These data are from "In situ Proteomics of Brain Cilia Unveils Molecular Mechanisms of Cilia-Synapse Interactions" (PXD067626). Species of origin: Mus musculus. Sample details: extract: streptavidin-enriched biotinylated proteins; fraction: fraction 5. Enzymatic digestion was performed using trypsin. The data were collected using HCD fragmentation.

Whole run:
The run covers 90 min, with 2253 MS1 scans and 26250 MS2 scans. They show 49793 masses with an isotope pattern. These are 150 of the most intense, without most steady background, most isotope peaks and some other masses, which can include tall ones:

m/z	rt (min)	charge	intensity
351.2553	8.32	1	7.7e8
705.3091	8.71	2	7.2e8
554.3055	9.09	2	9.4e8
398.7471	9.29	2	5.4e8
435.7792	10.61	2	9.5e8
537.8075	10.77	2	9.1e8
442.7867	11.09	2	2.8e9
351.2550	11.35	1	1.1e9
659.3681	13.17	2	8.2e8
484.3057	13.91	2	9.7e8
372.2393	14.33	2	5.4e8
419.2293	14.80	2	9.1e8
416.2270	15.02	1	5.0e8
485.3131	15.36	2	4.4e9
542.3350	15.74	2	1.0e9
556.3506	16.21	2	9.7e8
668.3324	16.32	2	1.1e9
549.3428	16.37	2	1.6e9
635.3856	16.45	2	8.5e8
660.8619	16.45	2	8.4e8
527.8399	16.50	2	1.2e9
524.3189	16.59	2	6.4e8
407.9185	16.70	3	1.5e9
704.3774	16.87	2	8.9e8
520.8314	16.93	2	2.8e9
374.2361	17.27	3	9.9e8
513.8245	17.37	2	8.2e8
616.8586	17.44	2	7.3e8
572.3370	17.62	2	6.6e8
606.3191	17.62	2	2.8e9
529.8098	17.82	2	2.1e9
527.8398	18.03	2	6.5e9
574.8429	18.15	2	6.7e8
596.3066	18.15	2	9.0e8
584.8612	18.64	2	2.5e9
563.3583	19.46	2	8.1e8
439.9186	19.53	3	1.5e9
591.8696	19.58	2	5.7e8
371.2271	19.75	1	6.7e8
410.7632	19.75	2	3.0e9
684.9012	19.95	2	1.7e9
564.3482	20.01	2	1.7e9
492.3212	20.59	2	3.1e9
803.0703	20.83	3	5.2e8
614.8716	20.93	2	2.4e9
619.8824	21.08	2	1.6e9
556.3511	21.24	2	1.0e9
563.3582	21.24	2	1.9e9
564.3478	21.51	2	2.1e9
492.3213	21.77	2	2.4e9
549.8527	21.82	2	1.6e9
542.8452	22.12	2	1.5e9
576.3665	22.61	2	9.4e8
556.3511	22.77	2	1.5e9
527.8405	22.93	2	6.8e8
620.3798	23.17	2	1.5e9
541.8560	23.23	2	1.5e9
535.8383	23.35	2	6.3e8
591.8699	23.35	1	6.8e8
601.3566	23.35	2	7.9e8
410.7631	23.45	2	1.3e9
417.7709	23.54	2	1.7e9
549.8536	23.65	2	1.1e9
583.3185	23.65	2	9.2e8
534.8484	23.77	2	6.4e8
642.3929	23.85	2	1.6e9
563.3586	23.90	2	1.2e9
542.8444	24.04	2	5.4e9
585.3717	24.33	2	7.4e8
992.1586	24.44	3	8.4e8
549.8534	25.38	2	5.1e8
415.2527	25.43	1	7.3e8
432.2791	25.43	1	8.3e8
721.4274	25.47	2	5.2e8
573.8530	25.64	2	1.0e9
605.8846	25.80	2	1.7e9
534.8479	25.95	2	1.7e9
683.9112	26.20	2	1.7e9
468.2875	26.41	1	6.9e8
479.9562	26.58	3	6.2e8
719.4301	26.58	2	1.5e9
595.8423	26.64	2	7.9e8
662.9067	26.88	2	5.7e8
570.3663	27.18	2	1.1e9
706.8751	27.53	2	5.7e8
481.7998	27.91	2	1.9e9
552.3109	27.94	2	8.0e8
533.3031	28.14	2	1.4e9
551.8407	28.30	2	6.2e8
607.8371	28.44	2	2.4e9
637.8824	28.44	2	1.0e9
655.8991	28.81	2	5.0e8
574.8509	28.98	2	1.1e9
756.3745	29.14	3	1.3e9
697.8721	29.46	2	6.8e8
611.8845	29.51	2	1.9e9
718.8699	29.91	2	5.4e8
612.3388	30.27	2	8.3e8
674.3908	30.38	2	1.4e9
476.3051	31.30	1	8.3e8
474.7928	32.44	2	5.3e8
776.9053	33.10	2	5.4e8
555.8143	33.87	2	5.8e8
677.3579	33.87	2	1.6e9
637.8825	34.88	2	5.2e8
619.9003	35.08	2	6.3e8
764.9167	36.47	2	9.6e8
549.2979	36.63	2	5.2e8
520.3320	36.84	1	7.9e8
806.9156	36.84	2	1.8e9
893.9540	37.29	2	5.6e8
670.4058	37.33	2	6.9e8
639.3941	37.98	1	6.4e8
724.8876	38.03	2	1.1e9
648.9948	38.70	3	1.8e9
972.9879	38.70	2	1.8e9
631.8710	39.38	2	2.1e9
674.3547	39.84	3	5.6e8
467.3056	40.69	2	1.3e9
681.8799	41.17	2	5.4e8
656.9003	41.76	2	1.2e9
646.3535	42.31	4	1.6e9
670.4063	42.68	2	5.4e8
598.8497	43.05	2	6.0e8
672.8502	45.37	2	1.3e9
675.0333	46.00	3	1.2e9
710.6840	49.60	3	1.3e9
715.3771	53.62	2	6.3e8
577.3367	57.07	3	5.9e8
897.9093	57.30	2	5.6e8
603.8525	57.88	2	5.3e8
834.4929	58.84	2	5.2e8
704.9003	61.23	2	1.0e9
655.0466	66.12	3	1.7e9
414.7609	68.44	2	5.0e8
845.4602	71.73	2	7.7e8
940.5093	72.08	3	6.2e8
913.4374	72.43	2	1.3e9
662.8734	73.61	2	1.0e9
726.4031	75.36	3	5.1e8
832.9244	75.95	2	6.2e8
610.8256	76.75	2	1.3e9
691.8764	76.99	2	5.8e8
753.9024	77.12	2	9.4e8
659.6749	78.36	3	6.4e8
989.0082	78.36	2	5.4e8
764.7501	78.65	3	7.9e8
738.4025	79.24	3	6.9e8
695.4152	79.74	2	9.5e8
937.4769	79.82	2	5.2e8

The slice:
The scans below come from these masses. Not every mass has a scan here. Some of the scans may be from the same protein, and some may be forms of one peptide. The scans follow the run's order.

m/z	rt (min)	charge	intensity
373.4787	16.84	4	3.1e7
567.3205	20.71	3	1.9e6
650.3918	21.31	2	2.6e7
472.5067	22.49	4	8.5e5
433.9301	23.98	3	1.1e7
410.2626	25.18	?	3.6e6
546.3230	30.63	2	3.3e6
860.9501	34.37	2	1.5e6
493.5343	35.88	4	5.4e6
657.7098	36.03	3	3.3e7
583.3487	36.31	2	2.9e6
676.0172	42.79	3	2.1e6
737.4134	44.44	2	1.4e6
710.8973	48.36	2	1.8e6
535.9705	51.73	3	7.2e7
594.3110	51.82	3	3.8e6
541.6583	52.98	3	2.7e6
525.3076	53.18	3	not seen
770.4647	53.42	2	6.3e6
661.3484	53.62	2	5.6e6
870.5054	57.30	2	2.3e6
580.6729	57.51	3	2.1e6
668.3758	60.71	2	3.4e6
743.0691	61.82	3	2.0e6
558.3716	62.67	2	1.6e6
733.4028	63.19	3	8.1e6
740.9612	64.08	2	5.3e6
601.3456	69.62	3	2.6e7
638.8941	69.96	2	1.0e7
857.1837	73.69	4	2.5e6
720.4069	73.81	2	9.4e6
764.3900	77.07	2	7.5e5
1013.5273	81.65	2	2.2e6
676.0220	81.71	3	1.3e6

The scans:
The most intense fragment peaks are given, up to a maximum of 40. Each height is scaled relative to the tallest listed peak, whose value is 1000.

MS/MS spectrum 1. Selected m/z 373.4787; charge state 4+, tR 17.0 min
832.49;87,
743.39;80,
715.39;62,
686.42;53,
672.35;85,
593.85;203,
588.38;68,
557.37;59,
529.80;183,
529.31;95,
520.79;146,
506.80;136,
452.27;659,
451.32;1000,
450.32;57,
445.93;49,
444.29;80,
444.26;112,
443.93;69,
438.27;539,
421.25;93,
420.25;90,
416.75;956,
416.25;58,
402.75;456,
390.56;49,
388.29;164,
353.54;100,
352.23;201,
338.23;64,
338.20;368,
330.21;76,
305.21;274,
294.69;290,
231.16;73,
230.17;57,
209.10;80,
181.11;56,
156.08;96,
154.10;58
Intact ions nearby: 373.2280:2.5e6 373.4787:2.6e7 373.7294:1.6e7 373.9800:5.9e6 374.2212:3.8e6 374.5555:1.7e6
Candidate: [+304.2071]-RLEEAHK[+304.2071] (prob. 0.98)
Source protein: Spectrin beta chain, non-erythrocytic 1 (Sptbn1, Q62261)
Ions assigned:
451.32,y1
588.38,y2
294.69,y2^2
330.21,y3^2
231.16,b1^2
352.23,b3^2
832.49,b4
416.75,b4^2
452.27,b5^2
520.79,b6^2
557.37,b2-NH3
686.42,b3-NH3
181.11,AH-CO internal
209.10,AH internal
305.21,tag ion

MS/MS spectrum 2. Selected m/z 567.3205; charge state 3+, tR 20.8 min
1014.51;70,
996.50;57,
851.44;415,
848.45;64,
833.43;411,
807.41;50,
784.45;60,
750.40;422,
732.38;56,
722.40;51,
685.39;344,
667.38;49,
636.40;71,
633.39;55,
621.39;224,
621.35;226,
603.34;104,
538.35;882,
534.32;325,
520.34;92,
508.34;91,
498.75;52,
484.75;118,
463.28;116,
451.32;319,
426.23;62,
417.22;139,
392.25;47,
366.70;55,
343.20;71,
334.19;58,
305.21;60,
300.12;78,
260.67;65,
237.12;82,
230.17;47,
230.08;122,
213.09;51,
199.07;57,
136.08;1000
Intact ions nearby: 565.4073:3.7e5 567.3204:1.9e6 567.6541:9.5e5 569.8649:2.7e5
Candidate: [+304.2071]-QSLSQSEGAGK[+304.2071] (prob. 0.90)
Source protein: Oxysterol-binding protein (Osbpl6, Q5DTM2)
Ions assigned:
451.32,y1
508.34,y2
636.40,y4
633.39,b3
305.21,tag ion

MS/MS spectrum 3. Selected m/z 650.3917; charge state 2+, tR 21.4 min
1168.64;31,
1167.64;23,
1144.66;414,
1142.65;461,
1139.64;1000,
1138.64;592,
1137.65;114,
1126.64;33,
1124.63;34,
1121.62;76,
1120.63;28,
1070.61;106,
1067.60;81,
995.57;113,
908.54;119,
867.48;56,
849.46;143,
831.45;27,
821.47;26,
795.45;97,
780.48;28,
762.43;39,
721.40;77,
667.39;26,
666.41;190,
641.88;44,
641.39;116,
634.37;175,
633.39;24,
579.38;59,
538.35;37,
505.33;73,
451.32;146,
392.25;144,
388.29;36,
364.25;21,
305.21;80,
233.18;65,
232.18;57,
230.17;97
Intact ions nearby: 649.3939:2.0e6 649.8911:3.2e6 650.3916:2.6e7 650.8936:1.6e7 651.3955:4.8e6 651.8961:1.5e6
Candidate: [+304.2071]-SIEGASK[+304.2071] (prob. 0.50) / [+304.2071]-SIGEASK[+304.2071] (prob. 0.10) / [+304.2071]-SLGEASK[+304.2071] (prob. 0.10)
Ions assigned for the first candidate:
451.32,y1
538.35,y2
666.41,y4
795.45,y5
908.54,y6
392.25,b1
505.33,b2
634.37,b3
762.43,b5
849.46,b6
831.45,b6-H2O
364.25,a1
821.47,a6
641.39,p-H2O^2
641.88,p-NH3^2
305.21,tag ion

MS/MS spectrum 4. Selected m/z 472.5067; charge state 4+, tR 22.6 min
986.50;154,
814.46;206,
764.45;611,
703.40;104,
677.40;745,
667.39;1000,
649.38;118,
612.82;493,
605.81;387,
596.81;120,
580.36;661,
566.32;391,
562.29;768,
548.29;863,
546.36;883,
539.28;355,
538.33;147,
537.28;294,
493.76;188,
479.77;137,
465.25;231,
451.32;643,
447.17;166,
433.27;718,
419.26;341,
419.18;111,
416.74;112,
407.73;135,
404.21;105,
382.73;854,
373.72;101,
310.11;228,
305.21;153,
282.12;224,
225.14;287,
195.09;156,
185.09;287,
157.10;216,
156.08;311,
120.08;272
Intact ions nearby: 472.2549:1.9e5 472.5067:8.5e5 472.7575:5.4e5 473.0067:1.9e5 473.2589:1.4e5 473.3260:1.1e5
Candidate: [+304.2071]-QLMHN[+0.9840]GHPSEK[+304.2071] (prob. 0.99)
Source protein: Spectrin beta chain, non-erythrocytic 1 (Sptbn1, Q62261)
Ions assigned:
451.32,y1
580.36,y2
667.39,y3
764.45,y4
382.73,y4^2
479.77,y6^2
537.28,y7^2
605.81,y8^2
404.21,y8^3
433.27,b1
546.36,b2
677.40,b3
814.46,b4
407.73,b4^2
465.25,b5^2
986.50,b6
493.76,b6^2
562.29,b7^2
649.38,y3-H2O
373.72,y4-H2O^2
596.81,y8-H2O^2
157.10,PS-CO internal
185.09,PS internal
195.09,GH internal
310.11,HN[+0.9840]G internal
447.17,HN[+0.9840]GH internal
305.21,tag ion

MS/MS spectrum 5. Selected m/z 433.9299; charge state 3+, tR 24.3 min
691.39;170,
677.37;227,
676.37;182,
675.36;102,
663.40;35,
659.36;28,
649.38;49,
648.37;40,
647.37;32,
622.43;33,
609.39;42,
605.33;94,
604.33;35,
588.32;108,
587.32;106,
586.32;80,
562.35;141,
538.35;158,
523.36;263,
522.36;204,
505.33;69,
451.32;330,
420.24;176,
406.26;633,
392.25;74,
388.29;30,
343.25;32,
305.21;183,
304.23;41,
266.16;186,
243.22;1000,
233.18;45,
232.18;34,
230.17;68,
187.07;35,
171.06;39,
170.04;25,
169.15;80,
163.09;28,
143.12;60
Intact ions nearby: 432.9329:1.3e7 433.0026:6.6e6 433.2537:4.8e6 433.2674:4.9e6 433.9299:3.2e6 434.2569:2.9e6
Candidate: [+304.2071]-SIGEASK[+304.2071] (prob. 0.50) / [+304.2071]-SLGEASK[+304.2071] (prob. 0.50)
Source protein: Spectrin beta chain, non-erythrocytic 1 (Sptbn1, Q62261) (or a close relative)
Ions assigned for the first candidate:
451.32,y1
538.35,y2
609.39,y3
392.25,b1
505.33,b2
562.35,b3
691.39,b4
663.40,a4
305.21,tag ion

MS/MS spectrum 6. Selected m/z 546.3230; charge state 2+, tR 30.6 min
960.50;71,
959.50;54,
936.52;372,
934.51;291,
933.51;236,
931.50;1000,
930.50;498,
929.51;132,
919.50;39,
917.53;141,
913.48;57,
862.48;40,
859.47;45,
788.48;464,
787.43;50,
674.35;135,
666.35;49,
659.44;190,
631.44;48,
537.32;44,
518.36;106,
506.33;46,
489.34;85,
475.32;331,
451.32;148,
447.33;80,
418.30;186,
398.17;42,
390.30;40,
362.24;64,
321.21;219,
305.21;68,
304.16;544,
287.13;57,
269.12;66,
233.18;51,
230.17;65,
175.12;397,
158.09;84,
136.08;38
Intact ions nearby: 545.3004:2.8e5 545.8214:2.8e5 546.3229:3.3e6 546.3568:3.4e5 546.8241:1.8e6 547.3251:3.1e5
Candidate: [+304.2071]-LAGIEER (prob. 0.90)
Source protein: Spectrin beta chain, non-erythrocytic 1 (Sptbn1, Q62261)
Ions assigned:
175.12,y1
304.16,y2
674.35,y6
418.30,b1
489.34,b2
659.44,b4
788.48,b5
917.53,b6
158.09,y1-NH3
287.13,y2-NH3
390.30,a1
518.36,a3
631.44,a4
537.32,p-H2O^2
305.21,tag ion

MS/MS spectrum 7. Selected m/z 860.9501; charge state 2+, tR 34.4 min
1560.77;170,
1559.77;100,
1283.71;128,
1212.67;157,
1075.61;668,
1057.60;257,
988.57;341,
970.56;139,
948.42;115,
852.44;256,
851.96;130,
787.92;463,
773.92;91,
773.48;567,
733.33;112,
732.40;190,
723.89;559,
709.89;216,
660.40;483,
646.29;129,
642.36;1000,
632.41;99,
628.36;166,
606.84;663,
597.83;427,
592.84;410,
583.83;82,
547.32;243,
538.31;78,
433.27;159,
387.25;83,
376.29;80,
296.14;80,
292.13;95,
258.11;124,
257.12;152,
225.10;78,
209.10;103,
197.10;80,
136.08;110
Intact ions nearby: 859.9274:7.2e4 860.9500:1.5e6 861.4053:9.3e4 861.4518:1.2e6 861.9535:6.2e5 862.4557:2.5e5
Candidate: [+304.2071]-QNLLSQSHAYQQ (prob. 0.99)
Source protein: Spectrin beta chain, non-erythrocytic 1 (Sptbn1, Q62261)
Ions assigned:
646.29,y5
733.33,y6
948.42,y8
433.27,b1
547.32,b2
660.40,b3
773.48,b4
988.57,b6
1075.61,b7
1212.67,b8
606.84,b8^2
1283.71,b9
642.36,b9^2
723.89,b10^2
787.92,b11^2
257.12,y2-H2O
258.11,y2-NH3
970.56,b6-H2O
1057.60,b7-H2O
597.83,b8-H2O^2
632.41,a3
852.44,p-NH3^2
197.10,SH-CO internal
209.10,HA internal
225.10,SH internal
292.13,YQ internal
296.14,SHA internal
136.08,imm Y

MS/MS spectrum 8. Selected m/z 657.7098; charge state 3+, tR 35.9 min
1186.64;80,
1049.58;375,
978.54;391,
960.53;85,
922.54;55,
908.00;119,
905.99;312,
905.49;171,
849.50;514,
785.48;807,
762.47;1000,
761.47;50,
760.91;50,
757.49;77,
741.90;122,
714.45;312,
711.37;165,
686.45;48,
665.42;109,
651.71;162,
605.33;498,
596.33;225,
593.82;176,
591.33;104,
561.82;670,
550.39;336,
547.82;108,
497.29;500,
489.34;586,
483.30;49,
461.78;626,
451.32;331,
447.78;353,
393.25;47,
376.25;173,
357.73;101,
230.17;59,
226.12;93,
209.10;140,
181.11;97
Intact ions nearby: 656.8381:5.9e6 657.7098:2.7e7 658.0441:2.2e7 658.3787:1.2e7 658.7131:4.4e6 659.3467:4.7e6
Candidate: [+304.2071]-ALPQAHAESPDVK[+304.2071] (prob. 0.99)
Source protein: Spectrin beta chain, non-erythrocytic 1 (Sptbn1, Q62261)
Ions assigned:
451.32,y1
550.39,y2
665.42,y3
762.47,y4
849.50,y5
978.54,y6
1049.58,y7
1186.64,y8
593.82,y8^2
741.90,y11^2
376.25,b1
489.34,b2
714.45,b4
785.48,b5
922.54,b6
461.78,b6^2
497.29,b7^2
561.82,b8^2
605.33,b9^2
711.37,b11^2
760.91,b12^2
960.53,y6-H2O
596.33,b9-H2O^2
686.45,a4
757.49,a5
651.71,p-H2O^3
181.11,AH-CO internal
209.10,AH internal
226.12,PQ internal

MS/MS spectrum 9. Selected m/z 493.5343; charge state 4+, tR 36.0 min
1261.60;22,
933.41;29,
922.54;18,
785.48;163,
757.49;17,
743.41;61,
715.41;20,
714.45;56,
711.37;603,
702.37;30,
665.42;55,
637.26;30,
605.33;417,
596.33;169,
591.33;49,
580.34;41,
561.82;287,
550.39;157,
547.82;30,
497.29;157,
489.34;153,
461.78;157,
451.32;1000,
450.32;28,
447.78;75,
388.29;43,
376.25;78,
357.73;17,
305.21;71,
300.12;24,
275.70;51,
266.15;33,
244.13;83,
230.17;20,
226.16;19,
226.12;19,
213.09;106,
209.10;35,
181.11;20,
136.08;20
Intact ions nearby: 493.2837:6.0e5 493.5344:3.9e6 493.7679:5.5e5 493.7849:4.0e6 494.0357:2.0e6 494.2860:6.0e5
The same neutral mass as scan 8, in a different charge state and at about the same time. Shared peaks include that scan's b6^2, b7^2, b8^2, b9^2, b11^2, y1, y2 and y3.
Candidate: [+304.2071]-ALPQAHAESPDVK[+304.2071] (prob. 0.99)
Source protein: Spectrin beta chain, non-erythrocytic 1 (Sptbn1, Q62261)
Ions assigned:
451.32,y1
226.16,y1^2
550.39,y2
275.70,y2^2
665.42,y3
376.25,b1
489.34,b2
714.45,b4
785.48,b5
922.54,b6
461.78,b6^2
497.29,b7^2
561.82,b8^2
605.33,b9^2
711.37,b11^2
596.33,b9-H2O^2
702.37,b11-H2O^2
757.49,a5
181.11,AH-CO internal
209.10,AH internal
213.09,PD internal
226.12,PQ internal
300.12,SPD internal
305.21,tag ion

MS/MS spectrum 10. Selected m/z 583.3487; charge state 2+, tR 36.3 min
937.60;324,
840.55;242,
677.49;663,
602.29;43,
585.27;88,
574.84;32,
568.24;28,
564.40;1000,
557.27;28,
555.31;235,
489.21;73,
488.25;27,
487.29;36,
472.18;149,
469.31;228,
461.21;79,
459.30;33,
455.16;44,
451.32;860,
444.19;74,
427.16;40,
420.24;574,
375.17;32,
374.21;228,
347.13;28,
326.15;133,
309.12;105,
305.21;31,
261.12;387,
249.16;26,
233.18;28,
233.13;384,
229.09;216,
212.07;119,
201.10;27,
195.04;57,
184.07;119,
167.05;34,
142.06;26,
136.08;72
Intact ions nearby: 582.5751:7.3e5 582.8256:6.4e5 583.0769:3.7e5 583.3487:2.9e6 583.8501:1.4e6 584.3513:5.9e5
Candidate: NNPYLIK[+304.2071] (prob. 0.98)
Source protein: Protein VAC14 homolog (Vac14, Q80WQ2)
Ions assigned:
451.32,y1
564.40,y2
677.49,y3
840.55,y4
937.60,y5
469.31,y5^2
229.09,b2
326.15,b3
489.21,b4
602.29,b5
212.07,b2-NH3
309.12,b3-NH3
472.18,b4-NH3
585.27,b5-NH3
201.10,a2
461.21,a4
574.84,p-NH3^2
233.13,PY-CO internal
261.12,PY internal
374.21,PYL internal
375.17,NPY internal
487.29,PYLI internal
488.25,NPYL internal
136.08,imm Y
305.21,tag ion

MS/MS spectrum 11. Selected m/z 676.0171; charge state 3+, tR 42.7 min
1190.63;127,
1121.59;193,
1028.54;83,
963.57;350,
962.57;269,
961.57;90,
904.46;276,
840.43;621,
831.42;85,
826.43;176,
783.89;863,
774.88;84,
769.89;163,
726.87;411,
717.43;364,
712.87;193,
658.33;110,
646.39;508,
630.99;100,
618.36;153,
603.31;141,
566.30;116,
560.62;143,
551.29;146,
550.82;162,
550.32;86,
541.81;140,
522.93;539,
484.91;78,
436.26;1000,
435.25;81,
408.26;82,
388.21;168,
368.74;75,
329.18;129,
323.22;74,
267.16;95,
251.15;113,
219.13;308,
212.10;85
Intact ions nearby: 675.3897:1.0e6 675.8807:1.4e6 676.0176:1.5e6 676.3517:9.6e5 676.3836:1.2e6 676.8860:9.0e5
Candidate: [+304.2071]-MPLATSTDHGHNLQTV (prob. 0.99)
Source protein: Spectrin beta chain, non-erythrocytic 1 (Sptbn1, Q62261)
Ions assigned:
219.13,y2
436.26,b1
646.39,b3
717.43,b4
1121.59,b8
658.33,b10^2
726.87,b11^2
783.89,b12^2
840.43,b13^2
904.46,b14^2
329.18,y3-H2O
774.88,b12-H2O^2
831.42,b13-H2O^2
408.26,a1

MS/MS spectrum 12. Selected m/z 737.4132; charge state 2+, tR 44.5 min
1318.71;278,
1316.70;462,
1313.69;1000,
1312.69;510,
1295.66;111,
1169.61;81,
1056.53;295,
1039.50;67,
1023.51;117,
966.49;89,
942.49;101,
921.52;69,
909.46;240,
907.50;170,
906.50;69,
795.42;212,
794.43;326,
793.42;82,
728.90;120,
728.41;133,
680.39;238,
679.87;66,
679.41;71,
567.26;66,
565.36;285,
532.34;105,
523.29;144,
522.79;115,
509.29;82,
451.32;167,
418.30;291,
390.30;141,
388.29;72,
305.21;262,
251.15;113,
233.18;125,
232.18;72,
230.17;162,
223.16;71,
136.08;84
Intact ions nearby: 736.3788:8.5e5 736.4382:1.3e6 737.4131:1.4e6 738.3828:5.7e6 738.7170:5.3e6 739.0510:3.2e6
Candidate: [+304.2071]-INFDDNK[+304.2071] (prob. 0.99)
Source protein: Switch-associated protein 70 (Swap70, Q6A028)
Ions assigned:
451.32,y1
565.36,y2
680.39,y3
795.42,y4
942.49,y5
1056.53,y6
418.30,b1
532.34,b2
679.41,b3
794.43,b4
909.46,b5
1023.51,b6
1039.50,y6-NH3
390.30,a1
728.41,p-H2O^2
728.90,p-NH3^2
305.21,tag ion

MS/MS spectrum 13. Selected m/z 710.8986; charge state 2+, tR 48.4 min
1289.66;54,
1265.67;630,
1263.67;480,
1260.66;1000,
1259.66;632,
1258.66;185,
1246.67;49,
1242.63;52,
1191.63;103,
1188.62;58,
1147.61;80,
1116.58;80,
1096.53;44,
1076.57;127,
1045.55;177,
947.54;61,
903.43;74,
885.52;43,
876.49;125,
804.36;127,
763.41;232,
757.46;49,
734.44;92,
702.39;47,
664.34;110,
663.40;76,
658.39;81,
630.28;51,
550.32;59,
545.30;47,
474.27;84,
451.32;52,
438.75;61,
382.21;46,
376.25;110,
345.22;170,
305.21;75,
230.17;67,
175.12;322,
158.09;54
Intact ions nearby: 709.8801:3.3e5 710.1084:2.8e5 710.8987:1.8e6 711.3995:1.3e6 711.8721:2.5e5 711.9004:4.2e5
Candidate: [+304.2071]-AC[+57.0215]QVIAEAVR (prob. 0.99)
Source protein: T-complex protein 1 subunit eta (Cct7, P80313)
Ions assigned:
175.12,y1
345.22,y3
474.27,y4
545.30,y5
658.39,y6
757.46,y7
885.52,y8
1045.55,y9
376.25,b1
664.34,b3
763.41,b4
876.49,b5
947.54,b6
1076.57,b7
1147.61,b8
1246.67,b9
158.09,y1-NH3
702.39,p-NH3^2
305.21,tag ion

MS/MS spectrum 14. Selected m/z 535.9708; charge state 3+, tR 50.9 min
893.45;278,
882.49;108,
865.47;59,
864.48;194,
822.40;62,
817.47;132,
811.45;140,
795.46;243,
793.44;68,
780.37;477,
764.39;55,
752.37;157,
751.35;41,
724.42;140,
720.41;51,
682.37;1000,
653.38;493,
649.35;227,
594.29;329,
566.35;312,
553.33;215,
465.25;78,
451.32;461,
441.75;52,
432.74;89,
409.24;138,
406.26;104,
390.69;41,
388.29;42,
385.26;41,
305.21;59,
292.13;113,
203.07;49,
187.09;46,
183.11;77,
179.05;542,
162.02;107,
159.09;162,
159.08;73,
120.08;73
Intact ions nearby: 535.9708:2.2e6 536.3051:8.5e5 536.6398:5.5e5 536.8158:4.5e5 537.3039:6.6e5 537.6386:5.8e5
Candidate: [+304.2071]-TFEISASDK[+304.2071] (prob. 0.99)
Source protein: Switch-associated protein 70 (Swap70, Q6A028)
Ions assigned:
451.32,y1
566.35,y2
653.38,y3
724.42,y4
811.45,y5
406.26,b1
553.33,b2
682.37,b3
795.46,b4
882.49,b5
793.44,y5-H2O
864.48,b5-H2O
159.08,SA internal
203.07,SD internal
120.08,imm F
305.21,tag ion

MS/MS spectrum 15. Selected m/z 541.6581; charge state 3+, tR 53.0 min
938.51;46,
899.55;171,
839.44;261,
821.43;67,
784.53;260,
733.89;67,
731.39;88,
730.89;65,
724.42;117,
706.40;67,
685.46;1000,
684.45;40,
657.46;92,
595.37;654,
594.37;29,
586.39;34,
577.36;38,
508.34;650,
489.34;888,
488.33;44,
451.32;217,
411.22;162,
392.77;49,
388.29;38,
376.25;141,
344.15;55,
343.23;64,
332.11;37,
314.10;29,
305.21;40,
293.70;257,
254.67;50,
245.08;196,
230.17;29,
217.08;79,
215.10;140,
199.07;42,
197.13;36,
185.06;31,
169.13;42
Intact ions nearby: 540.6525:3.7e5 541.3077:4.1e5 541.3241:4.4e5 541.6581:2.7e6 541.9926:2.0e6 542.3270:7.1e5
Candidate: [+304.2071]-ALPVVDESGK[+304.2071] (prob. 0.99)
Source protein: 5'-AMP-activated protein kinase subunit gamma-2 (Prkag2, Q91WG5)
Ions assigned:
451.32,y1
508.34,y2
254.67,y2^2
595.37,y3
724.42,y4
839.44,y5
938.51,y6
376.25,b1
489.34,b2
586.39,b3
685.46,b4
784.53,b5
899.55,b6
577.36,y3-H2O
706.40,y4-H2O
821.43,y5-H2O
411.22,y5-H2O^2
657.46,a4
169.13,PV-CO internal
197.13,PV internal
199.07,ES-H2O internal
215.10,VD internal
217.08,ES internal
245.08,DE internal
314.10,DES-H2O internal
332.11,DES internal
344.15,VDE internal
305.21,tag ion

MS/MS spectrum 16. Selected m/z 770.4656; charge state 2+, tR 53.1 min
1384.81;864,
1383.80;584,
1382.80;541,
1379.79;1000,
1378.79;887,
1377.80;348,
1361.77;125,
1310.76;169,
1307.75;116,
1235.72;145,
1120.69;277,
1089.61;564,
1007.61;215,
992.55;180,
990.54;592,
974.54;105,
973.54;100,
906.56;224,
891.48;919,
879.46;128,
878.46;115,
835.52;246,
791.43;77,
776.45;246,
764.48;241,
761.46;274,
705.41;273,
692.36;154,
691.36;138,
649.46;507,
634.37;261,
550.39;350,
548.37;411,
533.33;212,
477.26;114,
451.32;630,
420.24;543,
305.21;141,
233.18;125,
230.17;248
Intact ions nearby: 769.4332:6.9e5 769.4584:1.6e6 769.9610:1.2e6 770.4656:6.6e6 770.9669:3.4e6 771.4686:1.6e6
Candidate: [+304.2071]-DLTAADVVK[+304.2071] (prob. 0.99)
Source protein: RalA-binding protein 1 (Ralbp1, Q62172)
Ions assigned:
451.32,y1
550.39,y2
649.46,y3
764.48,y4
835.52,y5
906.56,y6
1007.61,y7
1120.69,y8
420.24,b1
533.33,b2
634.37,b3
705.41,b4
776.45,b5
891.48,b6
990.54,b7
1089.61,b8
761.46,p-H2O^2
305.21,tag ion

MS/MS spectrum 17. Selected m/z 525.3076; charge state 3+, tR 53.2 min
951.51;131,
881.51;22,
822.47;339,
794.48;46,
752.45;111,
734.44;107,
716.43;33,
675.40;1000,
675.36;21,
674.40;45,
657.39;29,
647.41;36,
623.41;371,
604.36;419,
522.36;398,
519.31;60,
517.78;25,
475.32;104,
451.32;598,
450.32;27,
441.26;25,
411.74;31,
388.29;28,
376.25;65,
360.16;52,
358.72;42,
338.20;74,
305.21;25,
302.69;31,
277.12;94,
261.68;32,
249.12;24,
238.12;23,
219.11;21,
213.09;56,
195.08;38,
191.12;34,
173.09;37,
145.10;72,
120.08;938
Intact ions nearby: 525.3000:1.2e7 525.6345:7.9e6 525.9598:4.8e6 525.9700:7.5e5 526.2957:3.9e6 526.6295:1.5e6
Candidate: [+304.2071]-AVEAFETAK[+304.2071] (prob. 0.99)
Source protein: Sorbitol dehydrogenase (Sord, Q64442)
Ions assigned:
451.32,y1
522.36,y2
261.68,y2^2
623.41,y3
752.45,y4
376.25,b1
475.32,b2
604.36,b3
675.40,b4
822.47,b5
951.51,b6
734.44,y4-H2O
881.51,y5-H2O
441.26,y5-H2O^2
657.39,b4-H2O
647.41,a4
794.48,a5
519.31,p-H2O^3
145.10,TA-CO internal
173.09,TA internal
191.12,AF-CO internal
219.11,AF internal
249.12,FE-CO internal
277.12,FE internal
120.08,imm F
305.21,tag ion

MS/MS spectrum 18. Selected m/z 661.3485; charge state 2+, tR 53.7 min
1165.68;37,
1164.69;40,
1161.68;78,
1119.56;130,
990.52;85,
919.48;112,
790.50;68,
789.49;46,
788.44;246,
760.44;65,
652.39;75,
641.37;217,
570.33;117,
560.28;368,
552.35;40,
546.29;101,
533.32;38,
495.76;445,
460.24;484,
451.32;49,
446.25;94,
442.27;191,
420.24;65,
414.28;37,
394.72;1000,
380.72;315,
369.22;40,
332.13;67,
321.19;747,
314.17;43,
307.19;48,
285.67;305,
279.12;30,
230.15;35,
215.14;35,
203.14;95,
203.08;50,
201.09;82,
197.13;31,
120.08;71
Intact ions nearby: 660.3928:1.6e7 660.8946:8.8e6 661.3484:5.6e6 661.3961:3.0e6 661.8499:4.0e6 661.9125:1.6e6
Candidate: [+304.2071]-HQAFMAELA (prob. 0.99)
Source protein: Spectrin beta chain, non-erythrocytic 1 (Sptbn1, Q62261) (or a close relative)
Ions assigned:
203.14,y2
442.27,b1
570.33,b2
641.37,b3
788.44,b4
394.72,b4^2
919.48,b5
460.24,b5^2
990.52,b6
495.76,b6^2
1119.56,b7
560.28,b7^2
314.17,y3-H2O
414.28,a1
760.44,a4
201.09,AE internal
203.08,MA internal
279.12,FM internal
332.13,MAE internal
120.08,imm F

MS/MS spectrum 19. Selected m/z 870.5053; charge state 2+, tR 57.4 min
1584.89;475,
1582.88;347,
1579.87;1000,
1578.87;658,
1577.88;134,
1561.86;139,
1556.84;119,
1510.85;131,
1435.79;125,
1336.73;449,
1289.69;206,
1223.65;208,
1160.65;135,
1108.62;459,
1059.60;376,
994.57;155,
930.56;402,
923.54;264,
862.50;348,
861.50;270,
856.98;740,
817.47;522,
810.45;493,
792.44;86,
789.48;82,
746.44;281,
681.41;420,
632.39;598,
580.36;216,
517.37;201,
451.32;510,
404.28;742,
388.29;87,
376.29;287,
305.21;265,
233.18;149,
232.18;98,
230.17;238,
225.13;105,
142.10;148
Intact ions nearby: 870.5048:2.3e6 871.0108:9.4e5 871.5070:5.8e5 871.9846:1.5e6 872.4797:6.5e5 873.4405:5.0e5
Candidate: [+304.2071]-VLDNAIETEK[+304.2071] (prob. 0.99)
Source protein: Spectrin beta chain, non-erythrocytic 1 (Sptbn1, Q62261)
Ions assigned:
451.32,y1
580.36,y2
681.41,y3
810.45,y4
923.54,y5
994.57,y6
1108.62,y7
1223.65,y8
1336.73,y9
404.28,b1
517.37,b2
632.39,b3
746.44,b4
817.47,b5
930.56,b6
1059.60,b7
1160.65,b8
1289.69,b9
792.44,y4-H2O
376.29,a1
861.50,p-H2O^2
305.21,tag ion

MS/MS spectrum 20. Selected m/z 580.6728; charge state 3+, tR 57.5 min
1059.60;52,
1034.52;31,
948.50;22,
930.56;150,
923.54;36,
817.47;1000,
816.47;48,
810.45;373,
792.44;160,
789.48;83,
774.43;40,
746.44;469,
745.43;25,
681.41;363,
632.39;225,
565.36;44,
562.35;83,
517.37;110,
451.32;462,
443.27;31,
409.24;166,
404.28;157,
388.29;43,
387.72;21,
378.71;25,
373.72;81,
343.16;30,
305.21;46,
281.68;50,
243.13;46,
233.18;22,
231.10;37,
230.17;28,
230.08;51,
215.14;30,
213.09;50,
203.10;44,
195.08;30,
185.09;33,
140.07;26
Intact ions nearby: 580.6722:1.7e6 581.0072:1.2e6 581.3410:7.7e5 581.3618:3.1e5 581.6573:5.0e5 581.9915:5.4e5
The same neutral mass as scan 19, at another charge and at about the same time. The peaks in common include that scan's b4, b5, b6, b7, y1, y3, y4 and y5.
Candidate: [+304.2071]-VLDNAIETEK[+304.2071] (prob. 0.99)
Source protein: Spectrin beta chain, non-erythrocytic 1 (Sptbn1, Q62261)
Ions assigned:
451.32,y1
681.41,y3
810.45,y4
923.54,y5
404.28,b1
517.37,b2
632.39,b3
746.44,b4
817.47,b5
930.56,b6
1059.60,b7
562.35,y2-H2O
281.68,y2-H2O^2
792.44,y4-H2O
789.48,a5
203.10,ET-CO internal
213.09,ET-H2O internal
215.14,IE-CO internal
230.08,DN internal
231.10,ET internal
243.13,IE internal
343.16,LDN internal
305.21,tag ion

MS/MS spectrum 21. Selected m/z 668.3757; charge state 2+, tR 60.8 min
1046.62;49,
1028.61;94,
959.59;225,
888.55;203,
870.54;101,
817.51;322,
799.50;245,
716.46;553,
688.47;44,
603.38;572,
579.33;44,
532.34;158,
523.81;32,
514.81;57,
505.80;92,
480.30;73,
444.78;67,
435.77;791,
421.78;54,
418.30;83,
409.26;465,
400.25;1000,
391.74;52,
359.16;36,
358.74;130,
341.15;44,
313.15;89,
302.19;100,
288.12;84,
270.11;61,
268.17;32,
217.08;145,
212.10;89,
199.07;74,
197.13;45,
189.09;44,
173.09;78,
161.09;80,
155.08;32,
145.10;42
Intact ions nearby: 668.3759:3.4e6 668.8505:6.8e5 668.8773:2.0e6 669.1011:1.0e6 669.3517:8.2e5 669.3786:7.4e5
Candidate: [+304.2071]-INALTAASEAA (prob. 0.99)
Source protein: T-complex protein 1 subunit eta (Cct7, P80313)
Ions assigned:
161.09,y2
418.30,b1
532.34,b2
603.38,b3
716.46,b4
817.51,b5
888.55,b6
959.59,b7
1046.62,b8
359.16,y4-H2O
799.50,b5-H2O
870.54,b6-H2O
1028.61,b8-H2O
688.47,a4
145.10,TA-CO internal
155.08,TA-H2O internal
173.09,TA internal
189.09,SE-CO internal
199.07,SE-H2O internal
217.08,SE internal
270.11,ASE-H2O internal
288.12,ASE internal

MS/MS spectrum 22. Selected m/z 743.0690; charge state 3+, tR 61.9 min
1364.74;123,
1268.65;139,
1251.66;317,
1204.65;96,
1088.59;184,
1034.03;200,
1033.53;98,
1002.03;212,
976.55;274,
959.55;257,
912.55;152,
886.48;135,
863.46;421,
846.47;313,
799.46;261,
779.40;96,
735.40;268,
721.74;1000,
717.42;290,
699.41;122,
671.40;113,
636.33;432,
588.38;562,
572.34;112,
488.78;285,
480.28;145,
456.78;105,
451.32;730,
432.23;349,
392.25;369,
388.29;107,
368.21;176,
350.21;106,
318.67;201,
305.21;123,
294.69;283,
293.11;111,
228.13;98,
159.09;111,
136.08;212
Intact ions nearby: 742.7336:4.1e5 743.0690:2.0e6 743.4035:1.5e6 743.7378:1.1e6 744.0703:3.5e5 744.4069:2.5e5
Candidate: [+304.2071]-SPM[+15.9949]VQIYELEEHK[+304.2071] (prob. 0.99)
Source protein: 5'-AMP-activated protein kinase subunit gamma-2 (Prkag2, Q91WG5)
Ions assigned:
451.32,y1
588.38,y2
294.69,y2^2
717.42,y3
846.47,y4
959.55,y5
480.28,y5^2
1088.59,y6
1251.66,y7
1364.74,y8
392.25,b1
636.33,b3
735.40,b4
863.46,b5
976.55,b6
1268.65,b8
699.41,y3-H2O
350.21,y3-H2O^2
572.34,b3-CH4SO
671.40,b4-CH4SO
799.46,b5-CH4SO
912.55,b6-CH4SO
1204.65,b8-CH4SO
721.74,p-CH4SO^3
228.13,VQ internal
293.11,YE internal
136.08,imm Y
305.21,tag ion

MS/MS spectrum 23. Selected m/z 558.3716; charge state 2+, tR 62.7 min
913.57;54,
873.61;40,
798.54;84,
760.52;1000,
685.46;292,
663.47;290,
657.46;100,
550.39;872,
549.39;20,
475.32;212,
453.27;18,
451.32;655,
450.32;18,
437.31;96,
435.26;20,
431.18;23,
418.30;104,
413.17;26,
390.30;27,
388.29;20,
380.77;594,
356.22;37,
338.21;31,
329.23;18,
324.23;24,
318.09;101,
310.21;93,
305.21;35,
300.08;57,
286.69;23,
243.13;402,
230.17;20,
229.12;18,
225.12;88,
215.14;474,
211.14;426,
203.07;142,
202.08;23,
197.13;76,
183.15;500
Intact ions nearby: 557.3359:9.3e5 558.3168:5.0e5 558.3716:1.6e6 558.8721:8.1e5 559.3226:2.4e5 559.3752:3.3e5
Candidate: EILPLVK[+304.2071] (prob. 0.98)
Source protein: Serine/threonine-protein phosphatase 4 regulatory subunit 4 (Ppp4r4, Q8C0Y0)
Ions assigned:
451.32,y1
550.39,y2
663.47,y3
760.52,y4
380.77,y4^2
873.61,y5
437.31,y5^2
243.13,b2
356.22,b3
453.27,b4
225.12,b2-H2O
338.21,b3-H2O
435.26,b4-H2O
215.14,a2
183.15,LP-CO internal
211.14,LP internal
310.21,PLV internal
324.23,ILP internal
305.21,tag ion

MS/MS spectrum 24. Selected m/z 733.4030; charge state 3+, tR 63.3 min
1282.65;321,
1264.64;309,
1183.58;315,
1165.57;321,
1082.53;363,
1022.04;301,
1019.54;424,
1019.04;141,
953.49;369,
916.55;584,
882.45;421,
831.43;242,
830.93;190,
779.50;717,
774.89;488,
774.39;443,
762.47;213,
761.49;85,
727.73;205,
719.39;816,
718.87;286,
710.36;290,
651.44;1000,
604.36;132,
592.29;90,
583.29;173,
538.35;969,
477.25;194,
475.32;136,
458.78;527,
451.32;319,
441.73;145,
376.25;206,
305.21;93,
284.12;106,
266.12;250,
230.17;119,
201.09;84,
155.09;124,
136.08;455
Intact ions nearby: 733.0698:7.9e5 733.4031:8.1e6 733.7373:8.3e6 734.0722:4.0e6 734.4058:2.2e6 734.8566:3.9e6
Candidate: [+304.2071]-AVEDYAETVHQLSK[+304.2071] (prob. 0.99)
Source protein: Spectrin beta chain, non-erythrocytic 1 (Sptbn1, Q62261)
Ions assigned:
451.32,y1
538.35,y2
651.44,y3
779.50,y4
916.55,y5
458.78,y5^2
376.25,b1
475.32,b2
604.36,b3
719.39,b4
882.45,b5
953.49,b6
1082.53,b7
1183.58,b8
1282.65,b9
710.36,b10^2
774.39,b11^2
830.93,b12^2
761.49,y4-H2O
762.47,y4-NH3
1165.57,b8-H2O
1264.64,b9-H2O
727.73,p-NH3^3
201.09,AE internal
266.12,HQ internal
136.08,imm Y
305.21,tag ion
774.89,b11^2 M+1
831.43,b12^2 M+1

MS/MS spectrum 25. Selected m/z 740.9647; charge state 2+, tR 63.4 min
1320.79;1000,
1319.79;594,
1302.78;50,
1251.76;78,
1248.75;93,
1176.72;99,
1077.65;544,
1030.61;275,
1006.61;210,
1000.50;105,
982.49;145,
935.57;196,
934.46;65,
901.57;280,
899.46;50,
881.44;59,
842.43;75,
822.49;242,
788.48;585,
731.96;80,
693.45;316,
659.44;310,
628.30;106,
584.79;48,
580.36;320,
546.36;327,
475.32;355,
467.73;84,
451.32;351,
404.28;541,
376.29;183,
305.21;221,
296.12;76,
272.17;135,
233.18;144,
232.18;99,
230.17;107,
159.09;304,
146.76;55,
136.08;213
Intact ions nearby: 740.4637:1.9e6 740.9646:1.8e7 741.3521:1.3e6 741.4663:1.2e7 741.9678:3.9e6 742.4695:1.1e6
Candidate: [+304.2071]-VAALEIEK[+304.2071] (prob. 0.99)
Source protein: Protein VAC14 homolog (Vac14, Q80WQ2)
Ions assigned:
451.32,y1
580.36,y2
693.45,y3
822.49,y4
935.57,y5
1006.61,y6
1077.65,y7
404.28,b1
475.32,b2
546.36,b3
659.44,b4
788.48,b5
901.57,b6
1030.61,b7
376.29,a1
731.96,p-H2O^2
305.21,tag ion

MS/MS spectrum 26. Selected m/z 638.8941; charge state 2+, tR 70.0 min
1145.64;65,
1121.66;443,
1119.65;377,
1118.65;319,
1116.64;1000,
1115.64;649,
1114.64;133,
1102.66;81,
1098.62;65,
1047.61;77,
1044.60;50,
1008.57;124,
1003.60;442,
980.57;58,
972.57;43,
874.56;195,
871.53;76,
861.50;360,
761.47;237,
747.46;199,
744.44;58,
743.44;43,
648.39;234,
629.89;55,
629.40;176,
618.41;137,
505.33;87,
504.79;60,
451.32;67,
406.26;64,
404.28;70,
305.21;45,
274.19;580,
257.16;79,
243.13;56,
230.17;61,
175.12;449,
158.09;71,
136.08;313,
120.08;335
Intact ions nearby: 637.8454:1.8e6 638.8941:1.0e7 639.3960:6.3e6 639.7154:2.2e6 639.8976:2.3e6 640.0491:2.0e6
Candidate: [+304.2071]-TLELLEVR (prob. 0.99)
Source protein: Spectrin beta chain, non-erythrocytic 1 (Sptbn1, Q62261)
Ions assigned:
175.12,y1
274.19,y2
629.40,y5
871.53,y7
406.26,b1
648.39,b3
761.47,b4
874.56,b5
1003.60,b6
1102.66,b7
158.09,y1-NH3
257.16,y2-NH3
629.89,p-H2O^2
305.21,tag ion

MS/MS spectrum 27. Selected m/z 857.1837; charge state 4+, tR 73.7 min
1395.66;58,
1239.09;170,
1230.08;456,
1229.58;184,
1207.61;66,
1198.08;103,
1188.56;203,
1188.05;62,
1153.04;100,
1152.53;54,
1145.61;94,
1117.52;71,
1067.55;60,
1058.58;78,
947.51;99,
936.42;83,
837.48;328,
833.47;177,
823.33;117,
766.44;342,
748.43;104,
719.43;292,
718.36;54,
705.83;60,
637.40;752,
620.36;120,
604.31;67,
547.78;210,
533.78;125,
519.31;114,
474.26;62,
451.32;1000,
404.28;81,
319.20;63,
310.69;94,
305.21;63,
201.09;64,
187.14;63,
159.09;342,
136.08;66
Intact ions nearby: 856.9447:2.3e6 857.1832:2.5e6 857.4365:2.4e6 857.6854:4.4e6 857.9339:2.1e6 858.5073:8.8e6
Candidate: [+304.2071]-VDTVNNM[+15.9949]ADELINSGHSDAATIAEWK[+304.2071] (prob. 0.90)
Source protein: Spectrin beta chain, non-erythrocytic 1 (Sptbn1, Q62261)
Ions assigned:
451.32,y1
637.40,y2
319.20,y2^2
766.44,y3
837.48,y4
404.28,b1
519.31,b2
620.36,b3
719.43,b4
833.47,b5
947.51,b6
1152.53,b19^2
1188.05,b20^2
310.69,y2-NH3^2
748.43,y3-H2O
1229.58,b21-H2O^2
1230.08,b21-NH3^2
201.09,AE internal
159.09,imm W
305.21,tag ion
1153.04,b19^2 M+1

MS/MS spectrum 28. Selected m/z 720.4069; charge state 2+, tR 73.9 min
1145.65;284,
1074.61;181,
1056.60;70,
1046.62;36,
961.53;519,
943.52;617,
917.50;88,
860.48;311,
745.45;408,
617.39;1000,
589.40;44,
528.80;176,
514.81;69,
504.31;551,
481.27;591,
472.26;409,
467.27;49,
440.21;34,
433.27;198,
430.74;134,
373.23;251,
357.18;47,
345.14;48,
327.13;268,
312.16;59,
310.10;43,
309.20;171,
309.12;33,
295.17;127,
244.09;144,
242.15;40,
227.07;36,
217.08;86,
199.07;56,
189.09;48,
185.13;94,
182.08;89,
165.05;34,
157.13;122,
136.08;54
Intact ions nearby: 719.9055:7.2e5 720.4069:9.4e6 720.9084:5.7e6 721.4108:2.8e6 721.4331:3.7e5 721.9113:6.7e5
Candidate: [+304.2071]-QALQDTLALY (prob. 0.99)
Source protein: Spectrin beta chain, non-erythrocytic 1 (Sptbn1, Q62261)
Ions assigned:
182.08,y1
295.17,y2
433.27,b1
504.31,b2
617.39,b3
745.45,b4
860.48,b5
961.53,b6
1074.61,b7
1145.65,b8
943.52,b6-H2O
1056.60,b7-H2O
589.40,a3
1046.62,a7
157.13,AL-CO internal
185.13,AL internal
189.09,DT-CO internal
199.07,DT-H2O internal
217.08,DT internal
242.15,LQ internal
244.09,QD internal
327.13,QDT-H2O internal
345.14,QDT internal
357.18,LQD internal
136.08,imm Y

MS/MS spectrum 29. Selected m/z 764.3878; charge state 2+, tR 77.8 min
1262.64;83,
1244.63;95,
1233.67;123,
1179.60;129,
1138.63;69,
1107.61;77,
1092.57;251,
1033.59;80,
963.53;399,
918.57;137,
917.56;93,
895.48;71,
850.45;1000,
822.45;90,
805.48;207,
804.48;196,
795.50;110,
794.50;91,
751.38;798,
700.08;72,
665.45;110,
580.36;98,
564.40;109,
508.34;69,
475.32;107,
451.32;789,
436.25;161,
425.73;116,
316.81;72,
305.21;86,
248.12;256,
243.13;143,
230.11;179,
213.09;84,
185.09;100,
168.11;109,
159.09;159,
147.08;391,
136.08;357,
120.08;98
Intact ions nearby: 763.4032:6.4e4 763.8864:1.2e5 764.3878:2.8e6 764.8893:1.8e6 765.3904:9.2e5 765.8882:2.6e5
Candidate: [+304.2071]-MWEVLESTTQ (prob. 0.99)
Source protein: Spectrin beta chain, non-erythrocytic 1 (Sptbn1, Q62261)
Ions assigned:
147.08,y1
248.12,y2
436.25,b1
751.38,b3
850.45,b4
963.53,b5
1092.57,b6
1179.60,b7
230.11,y2-H2O
1262.64,b8-H2O
822.45,a4
243.13,LE internal
159.09,imm W
305.21,tag ion

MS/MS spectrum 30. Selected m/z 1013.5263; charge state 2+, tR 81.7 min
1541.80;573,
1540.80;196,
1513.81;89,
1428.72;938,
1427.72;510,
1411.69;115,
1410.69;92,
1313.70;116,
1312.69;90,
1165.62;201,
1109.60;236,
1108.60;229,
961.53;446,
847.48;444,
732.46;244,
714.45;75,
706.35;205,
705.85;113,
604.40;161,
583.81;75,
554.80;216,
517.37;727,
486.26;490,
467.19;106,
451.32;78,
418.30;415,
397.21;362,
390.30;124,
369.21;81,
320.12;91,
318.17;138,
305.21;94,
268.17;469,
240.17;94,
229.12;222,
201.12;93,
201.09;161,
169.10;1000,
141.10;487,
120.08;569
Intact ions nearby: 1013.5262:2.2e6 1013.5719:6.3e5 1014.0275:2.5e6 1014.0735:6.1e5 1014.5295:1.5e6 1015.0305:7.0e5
Candidate: [+304.2071]-LVSQDNFGFDLPAVEA (prob. 0.99)
Source protein: Spectrin beta chain, non-erythrocytic 1 (Sptbn1, Q62261)
Ions assigned:
318.17,y3
486.26,y5
418.30,b1
517.37,b2
604.40,b3
732.46,b4
847.48,b5
961.53,b6
1108.60,b7
1165.62,b8
1312.69,b9
1427.72,b10
1540.80,b11
201.09,y2-H2O
714.45,b4-H2O
1410.69,b10-NH3
390.30,a1
141.10,PA-CO internal
169.10,PA internal
201.12,DL-CO internal
229.12,DL internal
268.17,PAV internal
320.12,GFD internal
397.21,DLPA internal
467.19,FGFD internal
120.08,imm F
305.21,tag ion
1109.60,b7 M+1
1313.70,b9 M+1
1411.69,b10-NH3 M+1

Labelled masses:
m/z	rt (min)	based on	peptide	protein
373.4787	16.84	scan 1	[+304.2071]-RLEEAHK[+304.2071]	Sptbn1
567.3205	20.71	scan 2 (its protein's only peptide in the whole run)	[+304.2071]-QSLSQSEGAGK[+304.2071]	Osbpl6 (rests on one peptide)
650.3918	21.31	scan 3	[+304.2071]-SIEGASK[+304.2071] (only a guess)	-
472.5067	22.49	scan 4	[+304.2071]-QLMHN[+0.9840]GHPSEK[+304.2071]	Sptbn1
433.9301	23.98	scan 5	[+304.2071]-SIGEASK[+304.2071] (I or L uncertain)	Sptbn1 (or a close relative)
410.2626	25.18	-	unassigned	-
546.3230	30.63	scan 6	[+304.2071]-LAGIEER	Sptbn1
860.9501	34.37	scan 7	[+304.2071]-QNLLSQSHAYQQ	Sptbn1
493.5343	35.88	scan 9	[+304.2071]-ALPQAHAESPDVK[+304.2071]	Sptbn1
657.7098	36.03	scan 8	[+304.2071]-ALPQAHAESPDVK[+304.2071]	Sptbn1
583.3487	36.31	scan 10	NNPYLIK[+304.2071]	Vac14
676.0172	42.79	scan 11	[+304.2071]-MPLATSTDHGHNLQTV	Sptbn1
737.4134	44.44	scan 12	[+304.2071]-INFDDNK[+304.2071]	Swap70
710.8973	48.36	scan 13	[+304.2071]-AC[+57.0215]QVIAEAVR	Cct7
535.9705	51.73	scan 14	[+304.2071]-TFEISASDK[+304.2071]	Swap70
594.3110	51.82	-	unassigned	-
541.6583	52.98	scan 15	[+304.2071]-ALPVVDESGK[+304.2071]	Prkag2
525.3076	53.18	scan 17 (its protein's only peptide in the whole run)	[+304.2071]-AVEAFETAK[+304.2071]	Sord (rests on one peptide)
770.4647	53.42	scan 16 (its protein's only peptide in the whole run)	[+304.2071]-DLTAADVVK[+304.2071]	Ralbp1 (rests on one peptide)
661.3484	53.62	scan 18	[+304.2071]-HQAFMAELA	Sptbn1 (or a close relative)
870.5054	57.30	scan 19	[+304.2071]-VLDNAIETEK[+304.2071]	Sptbn1
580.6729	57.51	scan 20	[+304.2071]-VLDNAIETEK[+304.2071]	Sptbn1
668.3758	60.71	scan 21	[+304.2071]-INALTAASEAA	Cct7
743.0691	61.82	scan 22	[+304.2071]-SPM[+15.9949]VQIYELEEHK[+304.2071]	Prkag2
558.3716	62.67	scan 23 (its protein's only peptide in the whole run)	EILPLVK[+304.2071]	Ppp4r4 (rests on one peptide)
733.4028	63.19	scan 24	[+304.2071]-AVEDYAETVHQLSK[+304.2071]	Sptbn1
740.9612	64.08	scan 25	[+304.2071]-VAALEIEK[+304.2071]	Vac14
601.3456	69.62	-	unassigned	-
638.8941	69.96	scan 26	[+304.2071]-TLELLEVR	Sptbn1
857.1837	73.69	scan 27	[+304.2071]-VDTVNNM[+15.9949]ADELINSGHSDAATIAEWK[+304.2071]	Sptbn1
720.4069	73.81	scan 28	[+304.2071]-QALQDTLALY	Sptbn1
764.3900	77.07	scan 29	[+304.2071]-MWEVLESTTQ	Sptbn1
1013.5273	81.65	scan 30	[+304.2071]-LVSQDNFGFDLPAVEA	Sptbn1
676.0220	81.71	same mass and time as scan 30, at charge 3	[+304.2071]-LVSQDNFGFDLPAVEA	Sptbn1

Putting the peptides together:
- Scans 1, 4, 5, 6, 7, 8, 9, 11, 18, 19, 20, 24, 26, 27, 28, 29 and 30: 15 peptides of Spectrin beta chain, non-erythrocytic 1 (Sptbn1, Q62261). These scans cover residues 293-302, 444-459, 809-821, 824-830, 843-852, 914-924, 1057-1063, 1162-1173, 1316-1324, 1361-1370, 1505-1520, 1587-1593, 1640-1653, 1755-1780 and 2081-2088 of its 2363 residues. 2 of the peptides could also come from a close relative.
- Scans 10 and 25: 2 peptides of Protein VAC14 homolog (Vac14, Q80WQ2). These scans cover residues 28-35 and 689-695 of its 782 residues.
- Scans 12 and 14: 2 peptides of Switch-associated protein 70 (Swap70, Q6A028). These scans cover residues 164-170 and 283-291 of its 585 residues.
- Scans 13 and 21: 2 peptides of T-complex protein 1 subunit eta (Cct7, P80313). These scans cover residues 28-37 and 500-510 of its 544 residues.
- Scans 15 and 22: 2 peptides of 5'-AMP-activated protein kinase subunit gamma-2 (Prkag2, Q91WG5). These scans cover residues 330-342 and 456-465 of its 566 residues.